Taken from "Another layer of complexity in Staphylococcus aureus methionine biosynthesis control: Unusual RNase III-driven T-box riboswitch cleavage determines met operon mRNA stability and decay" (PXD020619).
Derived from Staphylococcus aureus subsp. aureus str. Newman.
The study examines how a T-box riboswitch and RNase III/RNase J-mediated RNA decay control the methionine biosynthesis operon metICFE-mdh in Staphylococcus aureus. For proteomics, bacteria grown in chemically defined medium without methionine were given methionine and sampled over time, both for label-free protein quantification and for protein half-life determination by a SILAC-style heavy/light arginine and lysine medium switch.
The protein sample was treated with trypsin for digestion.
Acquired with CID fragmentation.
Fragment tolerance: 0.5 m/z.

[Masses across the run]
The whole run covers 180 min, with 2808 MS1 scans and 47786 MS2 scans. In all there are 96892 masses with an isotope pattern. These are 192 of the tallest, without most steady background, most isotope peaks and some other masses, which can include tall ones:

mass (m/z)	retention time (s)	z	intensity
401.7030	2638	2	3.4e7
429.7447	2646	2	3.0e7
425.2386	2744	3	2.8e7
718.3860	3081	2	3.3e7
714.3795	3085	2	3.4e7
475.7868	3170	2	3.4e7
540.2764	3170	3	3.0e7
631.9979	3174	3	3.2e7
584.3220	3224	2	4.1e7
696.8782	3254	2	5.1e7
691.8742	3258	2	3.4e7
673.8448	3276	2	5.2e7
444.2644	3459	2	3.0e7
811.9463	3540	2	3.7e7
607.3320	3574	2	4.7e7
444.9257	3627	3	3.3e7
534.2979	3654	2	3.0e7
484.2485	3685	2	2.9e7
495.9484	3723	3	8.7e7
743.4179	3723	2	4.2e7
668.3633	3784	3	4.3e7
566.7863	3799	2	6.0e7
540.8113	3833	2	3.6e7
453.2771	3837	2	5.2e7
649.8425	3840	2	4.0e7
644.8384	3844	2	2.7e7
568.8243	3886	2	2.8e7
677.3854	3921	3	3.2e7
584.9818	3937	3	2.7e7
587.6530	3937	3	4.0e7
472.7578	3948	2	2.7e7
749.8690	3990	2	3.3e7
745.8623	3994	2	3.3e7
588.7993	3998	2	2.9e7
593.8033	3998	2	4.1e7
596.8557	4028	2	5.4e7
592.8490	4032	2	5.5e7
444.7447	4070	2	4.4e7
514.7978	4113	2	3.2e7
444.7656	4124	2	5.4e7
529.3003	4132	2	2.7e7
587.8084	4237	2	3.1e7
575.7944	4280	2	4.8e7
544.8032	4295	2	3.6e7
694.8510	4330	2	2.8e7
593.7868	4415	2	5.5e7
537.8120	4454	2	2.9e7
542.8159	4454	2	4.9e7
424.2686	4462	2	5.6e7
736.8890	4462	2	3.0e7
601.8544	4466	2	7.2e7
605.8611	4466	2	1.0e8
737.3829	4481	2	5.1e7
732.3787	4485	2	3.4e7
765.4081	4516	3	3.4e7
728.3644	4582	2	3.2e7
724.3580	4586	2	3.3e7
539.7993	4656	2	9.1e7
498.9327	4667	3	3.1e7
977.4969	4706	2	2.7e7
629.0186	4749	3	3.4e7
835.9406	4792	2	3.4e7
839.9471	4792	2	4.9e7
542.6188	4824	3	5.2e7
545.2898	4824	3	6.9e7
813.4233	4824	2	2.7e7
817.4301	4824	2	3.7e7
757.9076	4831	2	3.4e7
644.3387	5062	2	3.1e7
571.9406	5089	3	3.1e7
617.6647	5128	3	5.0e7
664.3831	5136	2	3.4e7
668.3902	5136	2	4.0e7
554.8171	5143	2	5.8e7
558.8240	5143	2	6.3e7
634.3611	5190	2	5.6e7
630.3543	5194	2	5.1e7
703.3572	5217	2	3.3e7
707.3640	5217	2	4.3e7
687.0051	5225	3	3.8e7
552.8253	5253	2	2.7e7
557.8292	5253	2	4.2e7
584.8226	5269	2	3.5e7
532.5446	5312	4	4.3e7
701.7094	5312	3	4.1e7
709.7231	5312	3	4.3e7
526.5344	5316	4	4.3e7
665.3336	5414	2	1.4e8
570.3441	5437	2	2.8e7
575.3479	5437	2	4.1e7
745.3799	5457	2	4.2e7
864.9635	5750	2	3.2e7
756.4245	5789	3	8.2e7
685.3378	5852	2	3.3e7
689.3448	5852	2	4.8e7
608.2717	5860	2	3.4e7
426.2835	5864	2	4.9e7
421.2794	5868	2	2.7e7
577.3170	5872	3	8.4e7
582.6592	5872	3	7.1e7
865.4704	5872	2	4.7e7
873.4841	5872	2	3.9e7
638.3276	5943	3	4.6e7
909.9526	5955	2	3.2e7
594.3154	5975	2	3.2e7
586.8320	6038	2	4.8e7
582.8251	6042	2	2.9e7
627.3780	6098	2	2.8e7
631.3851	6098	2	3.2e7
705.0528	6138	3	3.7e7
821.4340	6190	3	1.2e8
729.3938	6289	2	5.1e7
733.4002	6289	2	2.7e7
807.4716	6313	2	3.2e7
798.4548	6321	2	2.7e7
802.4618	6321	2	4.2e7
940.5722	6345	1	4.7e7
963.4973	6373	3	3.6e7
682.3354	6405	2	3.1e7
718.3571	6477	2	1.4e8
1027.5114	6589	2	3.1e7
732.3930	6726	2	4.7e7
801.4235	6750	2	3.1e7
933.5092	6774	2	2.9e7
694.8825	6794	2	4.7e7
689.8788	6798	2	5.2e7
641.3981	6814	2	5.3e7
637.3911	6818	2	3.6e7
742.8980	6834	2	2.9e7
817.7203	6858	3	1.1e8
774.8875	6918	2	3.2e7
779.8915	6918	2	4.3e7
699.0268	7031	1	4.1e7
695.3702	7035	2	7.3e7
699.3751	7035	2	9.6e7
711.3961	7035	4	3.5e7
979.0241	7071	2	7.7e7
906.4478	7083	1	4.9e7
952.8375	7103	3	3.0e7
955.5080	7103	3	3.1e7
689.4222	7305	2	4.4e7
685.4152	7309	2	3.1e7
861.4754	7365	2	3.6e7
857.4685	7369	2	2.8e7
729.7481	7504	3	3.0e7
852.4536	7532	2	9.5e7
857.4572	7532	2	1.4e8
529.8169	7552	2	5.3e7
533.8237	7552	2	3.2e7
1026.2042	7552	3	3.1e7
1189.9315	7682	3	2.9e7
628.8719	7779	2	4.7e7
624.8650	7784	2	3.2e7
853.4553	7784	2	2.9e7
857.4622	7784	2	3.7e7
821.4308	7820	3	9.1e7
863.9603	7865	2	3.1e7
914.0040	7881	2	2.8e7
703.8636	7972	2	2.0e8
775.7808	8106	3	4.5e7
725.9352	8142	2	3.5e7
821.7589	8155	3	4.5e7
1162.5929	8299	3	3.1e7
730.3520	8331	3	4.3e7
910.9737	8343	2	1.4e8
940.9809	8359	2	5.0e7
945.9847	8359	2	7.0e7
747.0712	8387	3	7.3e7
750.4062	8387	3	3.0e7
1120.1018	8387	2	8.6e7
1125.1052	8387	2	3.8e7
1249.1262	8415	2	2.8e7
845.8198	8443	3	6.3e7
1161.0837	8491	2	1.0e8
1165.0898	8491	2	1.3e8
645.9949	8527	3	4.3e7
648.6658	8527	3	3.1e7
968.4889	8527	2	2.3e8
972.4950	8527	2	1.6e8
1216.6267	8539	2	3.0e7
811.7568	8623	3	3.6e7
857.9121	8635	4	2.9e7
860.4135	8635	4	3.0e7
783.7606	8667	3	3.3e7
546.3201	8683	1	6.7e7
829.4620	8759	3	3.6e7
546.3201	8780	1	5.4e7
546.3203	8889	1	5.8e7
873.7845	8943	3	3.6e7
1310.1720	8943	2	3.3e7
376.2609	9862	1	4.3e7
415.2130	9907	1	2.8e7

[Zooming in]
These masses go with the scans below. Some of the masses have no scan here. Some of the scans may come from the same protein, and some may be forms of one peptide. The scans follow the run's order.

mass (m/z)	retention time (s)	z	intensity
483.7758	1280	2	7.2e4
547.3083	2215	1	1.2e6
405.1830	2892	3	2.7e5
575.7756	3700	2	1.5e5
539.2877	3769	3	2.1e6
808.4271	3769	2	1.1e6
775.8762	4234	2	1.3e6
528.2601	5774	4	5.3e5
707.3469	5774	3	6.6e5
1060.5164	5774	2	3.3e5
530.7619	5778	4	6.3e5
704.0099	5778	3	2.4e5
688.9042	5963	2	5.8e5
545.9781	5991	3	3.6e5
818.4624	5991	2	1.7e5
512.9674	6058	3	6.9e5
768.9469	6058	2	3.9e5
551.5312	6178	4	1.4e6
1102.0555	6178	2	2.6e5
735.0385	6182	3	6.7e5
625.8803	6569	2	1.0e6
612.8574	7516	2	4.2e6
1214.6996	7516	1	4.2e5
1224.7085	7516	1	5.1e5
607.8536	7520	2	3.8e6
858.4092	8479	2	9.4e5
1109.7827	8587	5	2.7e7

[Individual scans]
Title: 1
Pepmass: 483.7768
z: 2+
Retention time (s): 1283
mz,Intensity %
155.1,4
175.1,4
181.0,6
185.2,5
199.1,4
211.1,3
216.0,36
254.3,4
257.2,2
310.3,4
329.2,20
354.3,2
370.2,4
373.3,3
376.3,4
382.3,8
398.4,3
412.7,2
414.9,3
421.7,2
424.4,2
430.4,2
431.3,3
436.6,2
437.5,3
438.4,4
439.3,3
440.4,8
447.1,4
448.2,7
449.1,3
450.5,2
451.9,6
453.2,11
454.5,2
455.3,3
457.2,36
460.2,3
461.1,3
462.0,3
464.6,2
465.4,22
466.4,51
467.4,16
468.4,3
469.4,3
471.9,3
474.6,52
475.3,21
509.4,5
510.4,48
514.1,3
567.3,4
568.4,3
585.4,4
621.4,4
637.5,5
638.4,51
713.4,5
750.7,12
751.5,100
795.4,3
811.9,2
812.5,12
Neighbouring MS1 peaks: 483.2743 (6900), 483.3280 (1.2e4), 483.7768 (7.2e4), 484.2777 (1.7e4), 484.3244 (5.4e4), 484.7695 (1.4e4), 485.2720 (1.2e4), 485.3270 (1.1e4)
Ion assignments:
155.1 → y1
199.1 → b2-NH3
216.0 → b2
254.3 → y2
329.2 → b3
382.3 → y3
440.4 → y8++ or b4-NH3
453.2 → y4
457.2 → b4
474.6 → parent-H2O++
510.4 → y5
567.3 → b6-H2O
585.4 → b6
621.4 → y6-NH3
638.4 → y6
713.4 → b7
751.5 → y7
795.4 → b8-NH3
812.5 → b8
Likeliest peptide: SQLQGAQVK(+8.01)
Confidence in the match: 0.99
Next best: none

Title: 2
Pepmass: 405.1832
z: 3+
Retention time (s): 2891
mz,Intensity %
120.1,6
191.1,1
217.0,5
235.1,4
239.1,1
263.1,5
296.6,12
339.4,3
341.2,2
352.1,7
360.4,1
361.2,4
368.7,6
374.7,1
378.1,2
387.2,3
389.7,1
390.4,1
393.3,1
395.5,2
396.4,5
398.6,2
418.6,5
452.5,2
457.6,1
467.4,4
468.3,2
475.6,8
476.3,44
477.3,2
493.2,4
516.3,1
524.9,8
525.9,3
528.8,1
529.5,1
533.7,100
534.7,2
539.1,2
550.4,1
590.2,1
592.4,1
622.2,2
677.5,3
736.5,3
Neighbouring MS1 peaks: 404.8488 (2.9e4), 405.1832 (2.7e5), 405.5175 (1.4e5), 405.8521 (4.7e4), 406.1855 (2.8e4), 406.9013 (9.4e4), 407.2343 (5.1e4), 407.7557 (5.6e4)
Ion assignments:
235.1 → a2
263.1 → b2
296.6 → y4++
361.2 → y5++
418.6 → y6++
476.3 → y7++
493.2 → b4
533.7 → y8++
Likeliest peptide: FDDDEDK(+8.01)WK(+8.01)
Confidence in the match: 0.99
Next best: none

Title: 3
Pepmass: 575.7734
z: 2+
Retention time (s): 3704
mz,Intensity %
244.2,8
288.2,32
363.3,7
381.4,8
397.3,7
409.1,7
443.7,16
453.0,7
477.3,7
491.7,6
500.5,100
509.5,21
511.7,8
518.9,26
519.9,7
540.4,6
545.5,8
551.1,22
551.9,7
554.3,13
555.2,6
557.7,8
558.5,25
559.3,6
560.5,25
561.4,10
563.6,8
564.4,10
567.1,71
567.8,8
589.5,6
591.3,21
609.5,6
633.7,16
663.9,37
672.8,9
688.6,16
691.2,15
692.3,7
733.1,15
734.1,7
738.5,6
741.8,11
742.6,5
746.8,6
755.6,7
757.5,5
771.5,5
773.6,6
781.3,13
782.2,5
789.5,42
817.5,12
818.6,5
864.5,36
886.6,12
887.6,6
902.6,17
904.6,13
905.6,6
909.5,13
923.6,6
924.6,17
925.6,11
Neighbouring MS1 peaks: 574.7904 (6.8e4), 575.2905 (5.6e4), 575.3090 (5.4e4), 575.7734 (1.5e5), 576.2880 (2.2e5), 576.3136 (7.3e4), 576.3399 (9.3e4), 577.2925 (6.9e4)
Ion assignments:
477.3 → b3
509.5 → b8++
560.5 → y5
561.4 → y5 M+1
567.1 → parent-H2O++
688.6 → b5
817.5 → b6
818.6 → b6 M+1
886.6 → b7-H2O
904.6 → b7
905.6 → b7 M+1
Likeliest peptide: R(+10.01)FYNPESLD
Confidence in the match: 0.98
Next best: none

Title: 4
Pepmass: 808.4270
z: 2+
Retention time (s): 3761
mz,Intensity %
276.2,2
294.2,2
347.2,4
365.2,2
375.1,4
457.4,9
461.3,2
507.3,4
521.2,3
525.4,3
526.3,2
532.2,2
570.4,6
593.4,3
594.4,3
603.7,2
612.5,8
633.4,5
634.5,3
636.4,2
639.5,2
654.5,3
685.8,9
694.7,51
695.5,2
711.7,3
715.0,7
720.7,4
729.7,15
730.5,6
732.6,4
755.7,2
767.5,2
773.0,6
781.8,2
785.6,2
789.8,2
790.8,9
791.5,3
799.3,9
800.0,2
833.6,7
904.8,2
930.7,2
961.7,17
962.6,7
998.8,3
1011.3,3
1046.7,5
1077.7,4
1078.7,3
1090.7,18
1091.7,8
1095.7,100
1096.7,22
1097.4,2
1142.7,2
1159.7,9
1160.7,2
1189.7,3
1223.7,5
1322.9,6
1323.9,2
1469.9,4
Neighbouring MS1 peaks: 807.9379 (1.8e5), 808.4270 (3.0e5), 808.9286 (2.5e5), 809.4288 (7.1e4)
Ion assignments:
294.2 → y2
457.4 → y3
570.4 → y4
612.5 → y10++
685.8 → y11++
729.7 → y12++
773.0 → y13++
799.3 → parent-H2O++
833.6 → b8
998.8 → y8
1046.7 → b10
1077.7 → y9-H2O
1095.7 → y9
1096.7 → y9 M+1
1142.7 → b11-NH3
1159.7 → b11
1160.7 → b11 M+1
1223.7 → y10
1322.9 → b12
1323.9 → b12 M+1
1469.9 → b13
Likeliest peptide: ASSFKPTNNVIYFK
Confidence in the match: 0.99
Next best: none

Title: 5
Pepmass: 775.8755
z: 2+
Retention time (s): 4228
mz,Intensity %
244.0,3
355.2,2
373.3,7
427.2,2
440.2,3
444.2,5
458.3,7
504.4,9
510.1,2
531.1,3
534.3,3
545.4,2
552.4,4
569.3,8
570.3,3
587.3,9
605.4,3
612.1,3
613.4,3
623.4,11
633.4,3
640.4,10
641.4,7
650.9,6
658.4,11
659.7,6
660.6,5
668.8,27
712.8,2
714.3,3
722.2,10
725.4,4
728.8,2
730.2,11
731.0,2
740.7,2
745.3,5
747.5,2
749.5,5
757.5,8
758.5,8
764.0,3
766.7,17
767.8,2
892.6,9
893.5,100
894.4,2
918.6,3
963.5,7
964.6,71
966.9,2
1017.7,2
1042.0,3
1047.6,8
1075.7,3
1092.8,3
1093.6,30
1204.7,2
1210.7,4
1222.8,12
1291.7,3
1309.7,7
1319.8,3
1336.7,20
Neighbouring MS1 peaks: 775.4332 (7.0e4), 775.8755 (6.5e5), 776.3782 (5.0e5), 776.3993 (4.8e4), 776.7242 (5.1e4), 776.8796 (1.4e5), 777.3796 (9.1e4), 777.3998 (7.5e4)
Ion assignments:
440.2 → b4-H2O
458.3 → b4
504.4 → y4
569.3 → b5-H2O
587.3 → b5
612.1 → y10++
633.4 → y5
640.4 → b6-H2O
658.4 → b6
668.8 → y11++
725.4 → y12++
893.5 → y7
894.4 → y7 M+1
918.6 → b8
964.6 → y8
1047.6 → b9
1093.6 → y9
1204.7 → y10-H2O
1210.7 → b10
1222.8 → y10
1291.7 → b11-H2O
1309.7 → b11
1336.7 → y11
Likeliest peptide: TLNEEAPYEYVSK(+8.01)
Confidence in the match: 0.99
Next best: none

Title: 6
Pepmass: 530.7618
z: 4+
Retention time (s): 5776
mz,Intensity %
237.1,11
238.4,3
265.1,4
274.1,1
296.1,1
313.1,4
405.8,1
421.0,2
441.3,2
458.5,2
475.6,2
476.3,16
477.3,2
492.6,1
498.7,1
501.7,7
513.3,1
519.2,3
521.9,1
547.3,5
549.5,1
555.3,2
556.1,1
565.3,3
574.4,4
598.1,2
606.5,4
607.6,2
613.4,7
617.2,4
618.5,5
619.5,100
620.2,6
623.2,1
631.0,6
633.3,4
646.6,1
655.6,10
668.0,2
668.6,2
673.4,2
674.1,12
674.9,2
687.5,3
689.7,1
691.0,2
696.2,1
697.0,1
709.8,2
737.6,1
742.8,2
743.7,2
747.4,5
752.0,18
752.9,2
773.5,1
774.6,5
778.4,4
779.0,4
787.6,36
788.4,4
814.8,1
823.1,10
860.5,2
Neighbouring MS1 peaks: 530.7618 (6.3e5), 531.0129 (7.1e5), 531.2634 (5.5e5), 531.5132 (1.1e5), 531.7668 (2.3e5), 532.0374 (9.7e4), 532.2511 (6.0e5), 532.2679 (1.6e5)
Ion assignments:
237.1 → a2
265.1 → b2
476.3 → y3
477.3 → y3 M+1
574.4 → b9++
606.5 → y10++
618.5 → y5
619.5 → y15+++
631.0 → b10++
655.6 → y11++
674.1 → y16+++
687.5 → b11++
747.4 → y6
752.0 → b12++
787.6 → b13++
823.1 → b14++
Likeliest peptide: TYYHNMVTHLLEAAYQR(+10.01)
Confidence in the match: 0.99
Next best: none

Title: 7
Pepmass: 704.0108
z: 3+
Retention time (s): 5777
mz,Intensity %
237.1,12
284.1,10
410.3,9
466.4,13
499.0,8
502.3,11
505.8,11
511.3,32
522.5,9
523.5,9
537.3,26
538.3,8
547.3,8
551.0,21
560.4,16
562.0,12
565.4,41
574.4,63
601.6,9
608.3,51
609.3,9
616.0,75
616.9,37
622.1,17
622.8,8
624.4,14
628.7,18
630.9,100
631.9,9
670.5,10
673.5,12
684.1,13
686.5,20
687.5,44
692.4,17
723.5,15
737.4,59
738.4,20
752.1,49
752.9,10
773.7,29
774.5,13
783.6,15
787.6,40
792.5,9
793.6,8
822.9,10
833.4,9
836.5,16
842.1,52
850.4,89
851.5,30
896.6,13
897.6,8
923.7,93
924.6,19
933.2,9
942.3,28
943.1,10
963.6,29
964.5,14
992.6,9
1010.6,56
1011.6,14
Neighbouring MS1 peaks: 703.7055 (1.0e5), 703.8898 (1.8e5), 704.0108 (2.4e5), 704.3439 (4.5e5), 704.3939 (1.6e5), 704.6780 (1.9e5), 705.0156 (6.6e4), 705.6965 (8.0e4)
Compared with scan 6, the neutral mass is about 10.01 Da lighter. Shared peaks include that scan's b9++, b10++, b11++, b12++, b13++ and b14++. Shifted by that mass, divided by the ion's charge: that scan's y3 to 466.4, y5 to 608.3, y6 to 737.4, y10++ to 601.6, y15+++ to 616.0.
Ion assignments:
237.1 → a2
466.4 → y3
505.8 → b8++
537.3 → y4
538.3 → y4 M+1
551.0 → y9++
565.4 → b4
574.4 → b9++
601.6 → y10++
608.3 → y5
609.3 → y5 M+1
616.0 → y15+++
630.9 → b10++
687.5 → b11++
737.4 → y6
738.4 → y6 M+1
752.1 → b12++
773.7 → y13++
787.6 → b13++
822.9 → b14++
842.1 → y14++
850.4 → y7
851.5 → y7 M+1
923.7 → y15++
963.6 → y8
964.5 → y8 M+1
1010.6 → b8
1011.6 → b8 M+1
Likeliest peptide: TYYHNMVTHLLEAAYQR
Confidence in the match: 0.99
Next best: none

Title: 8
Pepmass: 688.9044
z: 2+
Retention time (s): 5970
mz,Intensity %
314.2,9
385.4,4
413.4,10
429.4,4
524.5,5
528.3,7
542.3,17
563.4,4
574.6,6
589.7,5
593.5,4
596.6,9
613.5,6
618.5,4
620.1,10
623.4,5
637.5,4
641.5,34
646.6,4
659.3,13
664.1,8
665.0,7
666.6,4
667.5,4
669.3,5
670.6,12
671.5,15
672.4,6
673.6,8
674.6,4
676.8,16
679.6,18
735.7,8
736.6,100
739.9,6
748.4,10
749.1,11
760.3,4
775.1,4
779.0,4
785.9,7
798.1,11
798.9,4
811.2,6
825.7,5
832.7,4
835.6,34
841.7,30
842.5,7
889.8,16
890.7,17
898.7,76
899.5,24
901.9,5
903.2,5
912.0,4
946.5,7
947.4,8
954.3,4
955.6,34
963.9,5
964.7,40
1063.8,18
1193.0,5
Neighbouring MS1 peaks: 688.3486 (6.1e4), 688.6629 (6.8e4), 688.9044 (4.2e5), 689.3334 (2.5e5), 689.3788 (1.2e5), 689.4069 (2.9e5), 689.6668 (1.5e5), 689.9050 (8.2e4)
Ion assignments:
314.2 → y2 or b3
385.4 → a4
413.4 → y3 or b4
524.5 → b5-H2O
542.3 → b5
641.5 → b6
736.6 → y6
835.6 → y7
964.7 → y8
1063.8 → y9 or b10
Likeliest peptide: LAEVEVPIIVER(+10.01)
Confidence in the match: 0.99
Next best: none

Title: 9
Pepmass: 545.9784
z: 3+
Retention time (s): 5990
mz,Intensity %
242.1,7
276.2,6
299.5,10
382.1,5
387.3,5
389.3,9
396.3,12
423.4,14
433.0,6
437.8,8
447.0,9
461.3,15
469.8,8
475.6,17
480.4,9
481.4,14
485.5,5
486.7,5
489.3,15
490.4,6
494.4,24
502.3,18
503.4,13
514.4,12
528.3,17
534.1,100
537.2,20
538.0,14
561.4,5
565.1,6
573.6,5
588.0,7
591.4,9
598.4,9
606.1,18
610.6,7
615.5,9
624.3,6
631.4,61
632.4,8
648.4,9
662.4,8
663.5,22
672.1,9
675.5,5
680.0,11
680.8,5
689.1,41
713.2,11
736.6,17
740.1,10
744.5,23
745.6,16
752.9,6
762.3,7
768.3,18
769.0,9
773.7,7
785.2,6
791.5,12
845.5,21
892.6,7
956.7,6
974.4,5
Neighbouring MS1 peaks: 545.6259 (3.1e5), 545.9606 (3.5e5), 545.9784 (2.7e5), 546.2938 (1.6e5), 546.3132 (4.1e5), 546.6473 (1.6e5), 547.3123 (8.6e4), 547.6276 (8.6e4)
Ion assignments:
242.1 → b2
276.2 → y2
387.3 → b7-H2O++
389.3 → y3
396.3 → b7++
423.4 → y7++
437.8 → b8-H2O++
447.0 → b8++
490.4 → b4
494.4 → b9-H2O++
502.3 → y4
591.4 → b5
615.5 → b11-H2O++
631.4 → y5
632.4 → y5 M+1
662.4 → b6
672.1 → b12-H2O++
689.1 → y12-H2O++
736.6 → b13-H2O++
744.5 → y6
791.5 → b7
845.5 → y7
892.6 → b8
Likeliest peptide: LKTFTAETLELLEK
Confidence in the match: 0.99
Next best: none

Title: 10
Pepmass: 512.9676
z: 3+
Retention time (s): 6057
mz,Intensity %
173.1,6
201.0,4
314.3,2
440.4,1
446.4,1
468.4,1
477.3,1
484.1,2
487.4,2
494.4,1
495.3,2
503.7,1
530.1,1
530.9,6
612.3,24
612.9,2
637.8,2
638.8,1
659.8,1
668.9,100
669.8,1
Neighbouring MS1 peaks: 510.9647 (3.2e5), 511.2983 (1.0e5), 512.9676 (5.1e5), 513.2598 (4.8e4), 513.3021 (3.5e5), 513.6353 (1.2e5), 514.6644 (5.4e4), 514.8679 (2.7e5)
Ion assignments:
173.1 → a2
201.0 → b2
530.9 → y10++
612.3 → y11++
668.9 → y12++
Likeliest peptide: SLLYSGIILHDIGK(+8.01)
Confidence in the match: 0.90
Next best: none

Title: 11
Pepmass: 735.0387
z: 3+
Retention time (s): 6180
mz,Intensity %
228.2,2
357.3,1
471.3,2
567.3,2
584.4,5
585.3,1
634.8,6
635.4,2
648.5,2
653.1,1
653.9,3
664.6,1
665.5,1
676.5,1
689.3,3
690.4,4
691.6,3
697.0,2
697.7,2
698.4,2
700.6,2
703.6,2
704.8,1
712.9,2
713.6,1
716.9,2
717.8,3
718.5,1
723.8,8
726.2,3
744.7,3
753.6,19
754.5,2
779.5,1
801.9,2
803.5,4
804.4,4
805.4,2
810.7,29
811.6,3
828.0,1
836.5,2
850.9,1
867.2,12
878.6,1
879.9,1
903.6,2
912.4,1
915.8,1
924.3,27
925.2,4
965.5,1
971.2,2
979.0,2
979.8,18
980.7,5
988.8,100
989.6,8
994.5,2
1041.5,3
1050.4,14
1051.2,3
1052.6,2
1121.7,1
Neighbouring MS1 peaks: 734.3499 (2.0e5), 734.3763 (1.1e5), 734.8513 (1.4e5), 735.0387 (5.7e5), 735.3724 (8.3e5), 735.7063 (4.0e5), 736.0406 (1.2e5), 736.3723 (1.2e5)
Ion assignments:
567.3 → b5-NH3
584.4 → b5
585.3 → b5 M+1
634.8 → b12++
753.6 → y13++
810.7 → y14++
867.2 → y15++
924.3 → y16++
979.8 → y17-H2O++ or y17-NH3++
988.8 → y17++
1050.4 → y8
1051.2 → y8 M+1
Likeliest peptide: NIENLNPGDSVDHFFLVHK(+8.01)
Confidence in the match: 0.99
Next best: none

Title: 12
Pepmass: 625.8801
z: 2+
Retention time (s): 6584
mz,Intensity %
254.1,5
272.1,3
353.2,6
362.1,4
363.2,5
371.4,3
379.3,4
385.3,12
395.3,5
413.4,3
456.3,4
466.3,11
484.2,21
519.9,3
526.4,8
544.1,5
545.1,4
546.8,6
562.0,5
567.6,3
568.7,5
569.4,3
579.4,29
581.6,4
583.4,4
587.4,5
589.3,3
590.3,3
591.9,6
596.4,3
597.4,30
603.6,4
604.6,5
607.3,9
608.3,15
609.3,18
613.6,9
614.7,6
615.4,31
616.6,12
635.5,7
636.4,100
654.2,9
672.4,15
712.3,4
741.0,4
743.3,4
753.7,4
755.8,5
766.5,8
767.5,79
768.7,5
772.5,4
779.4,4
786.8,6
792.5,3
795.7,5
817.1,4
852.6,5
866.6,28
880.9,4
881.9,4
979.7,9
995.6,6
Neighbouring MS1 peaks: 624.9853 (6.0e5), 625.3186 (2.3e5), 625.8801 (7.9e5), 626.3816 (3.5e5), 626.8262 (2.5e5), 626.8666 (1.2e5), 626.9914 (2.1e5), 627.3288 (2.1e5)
Ion assignments:
254.1 → b3-H2O
272.1 → b3
385.3 → b4
456.3 → a5
466.3 → b5-H2O
484.2 → b5
579.4 → y5
587.4 → a6
597.4 → b6-H2O
615.4 → b6
636.4 → y6
672.4 → b7
767.5 → y7
768.7 → y7 M+1
866.6 → y8
979.7 → y9
995.6 → b10
Likeliest peptide: ASILVMGPLLAR(+10.01)
Confidence in the match: 0.99
Next best: none

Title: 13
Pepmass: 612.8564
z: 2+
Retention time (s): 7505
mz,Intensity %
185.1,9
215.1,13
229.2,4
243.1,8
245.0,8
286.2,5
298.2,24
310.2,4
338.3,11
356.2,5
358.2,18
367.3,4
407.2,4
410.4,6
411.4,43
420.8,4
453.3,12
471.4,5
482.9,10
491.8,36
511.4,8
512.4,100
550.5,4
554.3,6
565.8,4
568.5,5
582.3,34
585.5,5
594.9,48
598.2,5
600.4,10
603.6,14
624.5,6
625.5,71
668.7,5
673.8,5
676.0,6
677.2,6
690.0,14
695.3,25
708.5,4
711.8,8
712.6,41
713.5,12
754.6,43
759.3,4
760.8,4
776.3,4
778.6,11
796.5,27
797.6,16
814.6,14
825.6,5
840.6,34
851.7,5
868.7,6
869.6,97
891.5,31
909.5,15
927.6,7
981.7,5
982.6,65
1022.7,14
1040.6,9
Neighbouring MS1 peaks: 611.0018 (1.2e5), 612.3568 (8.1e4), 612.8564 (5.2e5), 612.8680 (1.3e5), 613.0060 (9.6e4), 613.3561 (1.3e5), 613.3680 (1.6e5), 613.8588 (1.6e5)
Ion assignments:
185.1 → y1
215.1 → a2
243.1 → b2
298.2 → y2
338.3 → b3-H2O
356.2 → b3
411.4 → y3
453.3 → b4-H2O
471.4 → b4
482.9 → y8-H2O++
491.8 → y8++
512.4 → y4
582.3 → b5-H2O
600.4 → b5
625.5 → y5
695.3 → b6-H2O
754.6 → y6
796.5 → b7-H2O
797.6 → b7-H2O M+1
814.6 → b7
869.6 → y7
927.6 → b8
982.6 → y8
1040.6 → b9
Likeliest peptide: EIIDELTLLR(+10.01)
Confidence in the match: 0.99
Next best: none

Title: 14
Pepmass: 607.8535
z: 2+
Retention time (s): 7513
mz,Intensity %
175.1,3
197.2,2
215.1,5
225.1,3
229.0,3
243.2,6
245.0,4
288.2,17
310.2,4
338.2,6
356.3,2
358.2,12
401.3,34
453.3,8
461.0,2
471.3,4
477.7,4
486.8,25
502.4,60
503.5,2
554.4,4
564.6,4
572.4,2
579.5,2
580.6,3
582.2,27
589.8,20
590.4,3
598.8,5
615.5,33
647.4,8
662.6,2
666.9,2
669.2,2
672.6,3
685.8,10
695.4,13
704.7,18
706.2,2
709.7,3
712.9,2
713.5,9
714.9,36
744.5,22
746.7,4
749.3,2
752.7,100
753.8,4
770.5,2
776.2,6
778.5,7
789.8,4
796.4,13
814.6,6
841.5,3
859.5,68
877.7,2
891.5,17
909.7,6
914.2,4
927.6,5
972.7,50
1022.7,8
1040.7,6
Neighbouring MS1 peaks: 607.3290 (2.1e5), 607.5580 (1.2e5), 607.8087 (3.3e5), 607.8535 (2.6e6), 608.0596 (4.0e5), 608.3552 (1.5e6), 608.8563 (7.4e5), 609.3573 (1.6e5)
Compared with scan 13, this peptide measures about 10.01 Da lighter. Recurring here: scan 13's b2, b3, b4, b7, b8 and b9. Moved by the same mass: scan 13's y1 to 175.1, y2 to 288.2, y3 to 401.3, y4 to 502.4, y5 to 615.5.
Ion assignments:
175.1 → y1
215.1 → a2
225.1 → b2-H2O
243.2 → b2
288.2 → y2
338.2 → b3-H2O
356.3 → b3
401.3 → y3
453.3 → b4-H2O
471.3 → b4
486.8 → y8++
502.4 → y4
503.5 → y4 M+1
572.4 → a5
582.2 → b5-H2O
615.5 → y5
695.4 → b6-H2O
713.5 → b6
744.5 → y6
796.4 → b7-H2O
814.6 → b7
841.5 → y7-H2O
859.5 → y7
927.6 → b8
972.7 → y8
1022.7 → b9-H2O
1040.7 → b9
Likeliest peptide: EIIDELTLLR
Confidence in the match: 0.99
Next best: none

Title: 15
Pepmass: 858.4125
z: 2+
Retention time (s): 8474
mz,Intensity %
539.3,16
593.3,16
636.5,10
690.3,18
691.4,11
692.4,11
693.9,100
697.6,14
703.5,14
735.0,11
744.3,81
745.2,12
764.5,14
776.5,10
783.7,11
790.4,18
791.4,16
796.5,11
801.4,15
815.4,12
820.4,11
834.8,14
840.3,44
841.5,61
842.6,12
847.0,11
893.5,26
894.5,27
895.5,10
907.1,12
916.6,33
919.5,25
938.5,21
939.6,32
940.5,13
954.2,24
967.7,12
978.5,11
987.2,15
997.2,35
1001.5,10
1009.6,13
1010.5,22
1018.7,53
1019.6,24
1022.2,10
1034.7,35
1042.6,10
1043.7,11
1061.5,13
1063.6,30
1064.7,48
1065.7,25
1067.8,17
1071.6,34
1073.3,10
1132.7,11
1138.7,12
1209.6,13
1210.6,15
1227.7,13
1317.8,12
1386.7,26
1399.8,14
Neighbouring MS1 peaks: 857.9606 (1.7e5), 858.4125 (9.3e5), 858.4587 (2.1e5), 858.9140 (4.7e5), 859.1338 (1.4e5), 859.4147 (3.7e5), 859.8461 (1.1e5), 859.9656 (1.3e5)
Ion assignments:
593.3 → y4
693.9 → y11++
744.3 → y12++
776.5 → b7
841.5 → y6
842.6 → y6 M+1
1071.6 → y8
1386.7 → y11
Likeliest peptide: EVTPSMMVFTNFFR(+10.01)
Confidence in the match: 0.99
Next best: none

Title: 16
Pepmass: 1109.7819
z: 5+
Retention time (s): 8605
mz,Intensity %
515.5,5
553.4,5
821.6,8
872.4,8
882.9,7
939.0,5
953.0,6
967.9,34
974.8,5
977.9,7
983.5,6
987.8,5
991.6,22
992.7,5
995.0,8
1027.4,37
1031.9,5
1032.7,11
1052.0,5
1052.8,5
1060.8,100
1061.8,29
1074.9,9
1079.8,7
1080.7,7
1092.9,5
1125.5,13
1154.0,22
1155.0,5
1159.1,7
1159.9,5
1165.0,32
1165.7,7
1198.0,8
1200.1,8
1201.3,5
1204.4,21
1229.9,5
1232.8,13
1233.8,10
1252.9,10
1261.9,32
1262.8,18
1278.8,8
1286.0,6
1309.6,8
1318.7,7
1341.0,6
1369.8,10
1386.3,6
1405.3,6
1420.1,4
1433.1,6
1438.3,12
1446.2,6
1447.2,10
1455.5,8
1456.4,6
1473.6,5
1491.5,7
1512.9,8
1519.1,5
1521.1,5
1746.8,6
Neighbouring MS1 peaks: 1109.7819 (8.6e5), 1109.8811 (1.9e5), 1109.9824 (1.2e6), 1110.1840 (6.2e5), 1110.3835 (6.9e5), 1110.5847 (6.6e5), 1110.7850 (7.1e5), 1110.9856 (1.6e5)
Ion assignments: -
Likeliest peptide: none found

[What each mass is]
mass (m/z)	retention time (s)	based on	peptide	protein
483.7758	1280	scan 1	SQLQGAQVK(+8.01)	murA1
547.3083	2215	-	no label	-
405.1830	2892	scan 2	FDDDEDK(+8.01)WK(+8.01)	NWMN_0885 (or a close relative)
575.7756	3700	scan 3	R(+10.01)FYNPESLD	Cmp binding factor 1 (A0A0H3KHB0)
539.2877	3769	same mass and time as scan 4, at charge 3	ASSFKPTNNVIYFK	NWMN_0885 (or a close relative)
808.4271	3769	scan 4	ASSFKPTNNVIYFK	NWMN_0885 (or a close relative)
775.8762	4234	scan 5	TLNEEAPYEYVSK(+8.01)	murA1
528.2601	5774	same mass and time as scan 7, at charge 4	TYYHNMVTHLLEAAYQR	pepF
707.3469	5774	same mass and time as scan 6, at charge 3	TYYHNMVTHLLEAAYQR(+10.01)	pepF
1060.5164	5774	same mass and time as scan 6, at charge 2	TYYHNMVTHLLEAAYQR(+10.01)	pepF
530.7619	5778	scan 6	TYYHNMVTHLLEAAYQR(+10.01)	pepF
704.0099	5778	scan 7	TYYHNMVTHLLEAAYQR	pepF
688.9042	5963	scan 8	LAEVEVPIIVER(+10.01)	murT
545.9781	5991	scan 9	LKTFTAETLELLEK	Uncharacterized protein (W8U6A7)
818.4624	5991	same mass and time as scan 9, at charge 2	LKTFTAETLELLEK	Uncharacterized protein (W8U6A7)
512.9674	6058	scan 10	SLLYSGIILHDIGK(+8.01)	Cmp binding factor 1 (A0A0H3KHB0)
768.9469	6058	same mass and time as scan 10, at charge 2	SLLYSGIILHDIGK(+8.01)	Cmp binding factor 1 (A0A0H3KHB0)
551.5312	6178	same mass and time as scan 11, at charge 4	NIENLNPGDSVDHFFLVHK(+8.01)	Cmp binding factor 1 (A0A0H3KHB0)
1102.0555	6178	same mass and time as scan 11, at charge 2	NIENLNPGDSVDHFFLVHK(+8.01)	Cmp binding factor 1 (A0A0H3KHB0)
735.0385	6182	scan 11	NIENLNPGDSVDHFFLVHK(+8.01)	Cmp binding factor 1 (A0A0H3KHB0)
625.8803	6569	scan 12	ASILVMGPLLAR(+10.01)	murA1
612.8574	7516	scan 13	EIIDELTLLR(+10.01)	NWMN_0885 (or a close relative)
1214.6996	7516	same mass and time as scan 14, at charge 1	EIIDELTLLR	NWMN_0885 (or a close relative)
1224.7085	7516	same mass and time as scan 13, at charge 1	EIIDELTLLR(+10.01)	NWMN_0885 (or a close relative)
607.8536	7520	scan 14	EIIDELTLLR	NWMN_0885 (or a close relative)
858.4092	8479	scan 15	EVTPSMMVFTNFFR(+10.01)	murT
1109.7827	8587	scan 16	no label	-

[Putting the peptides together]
- Scans 1, 5 and 12: 3 peptides of UDP-N-acetylglucosamine 1-carboxyvinyltransferase 1 (murA1, Q931H5). These scans cover residues 81-93, 96-107 and 361-369 of its 421 residues.
- Scans 2, 4, 13 and 14: 3 peptides of Putative phosphoesterase NWMN_0885 (NWMN_0885, A6QFM5). These scans cover residues 72-85 and 143-161 of its 169 residues. Each could also come from a close relative.
- Scans 3, 10 and 11: 3 peptides of Cmp binding factor 1 (NWMN_1734, A0A0H3KHB0). These scans cover residues 3-21, 183-196 and 305-313 of its 313 residues.
- Scans 8 and 15: 2 peptides of Lipid II isoglutaminyl synthase (glutamine-hydrolyzing) subunit MurT (murT, A0A0H3JUU7). These scans cover residues 120-133 and 385-396 of its 437 residues.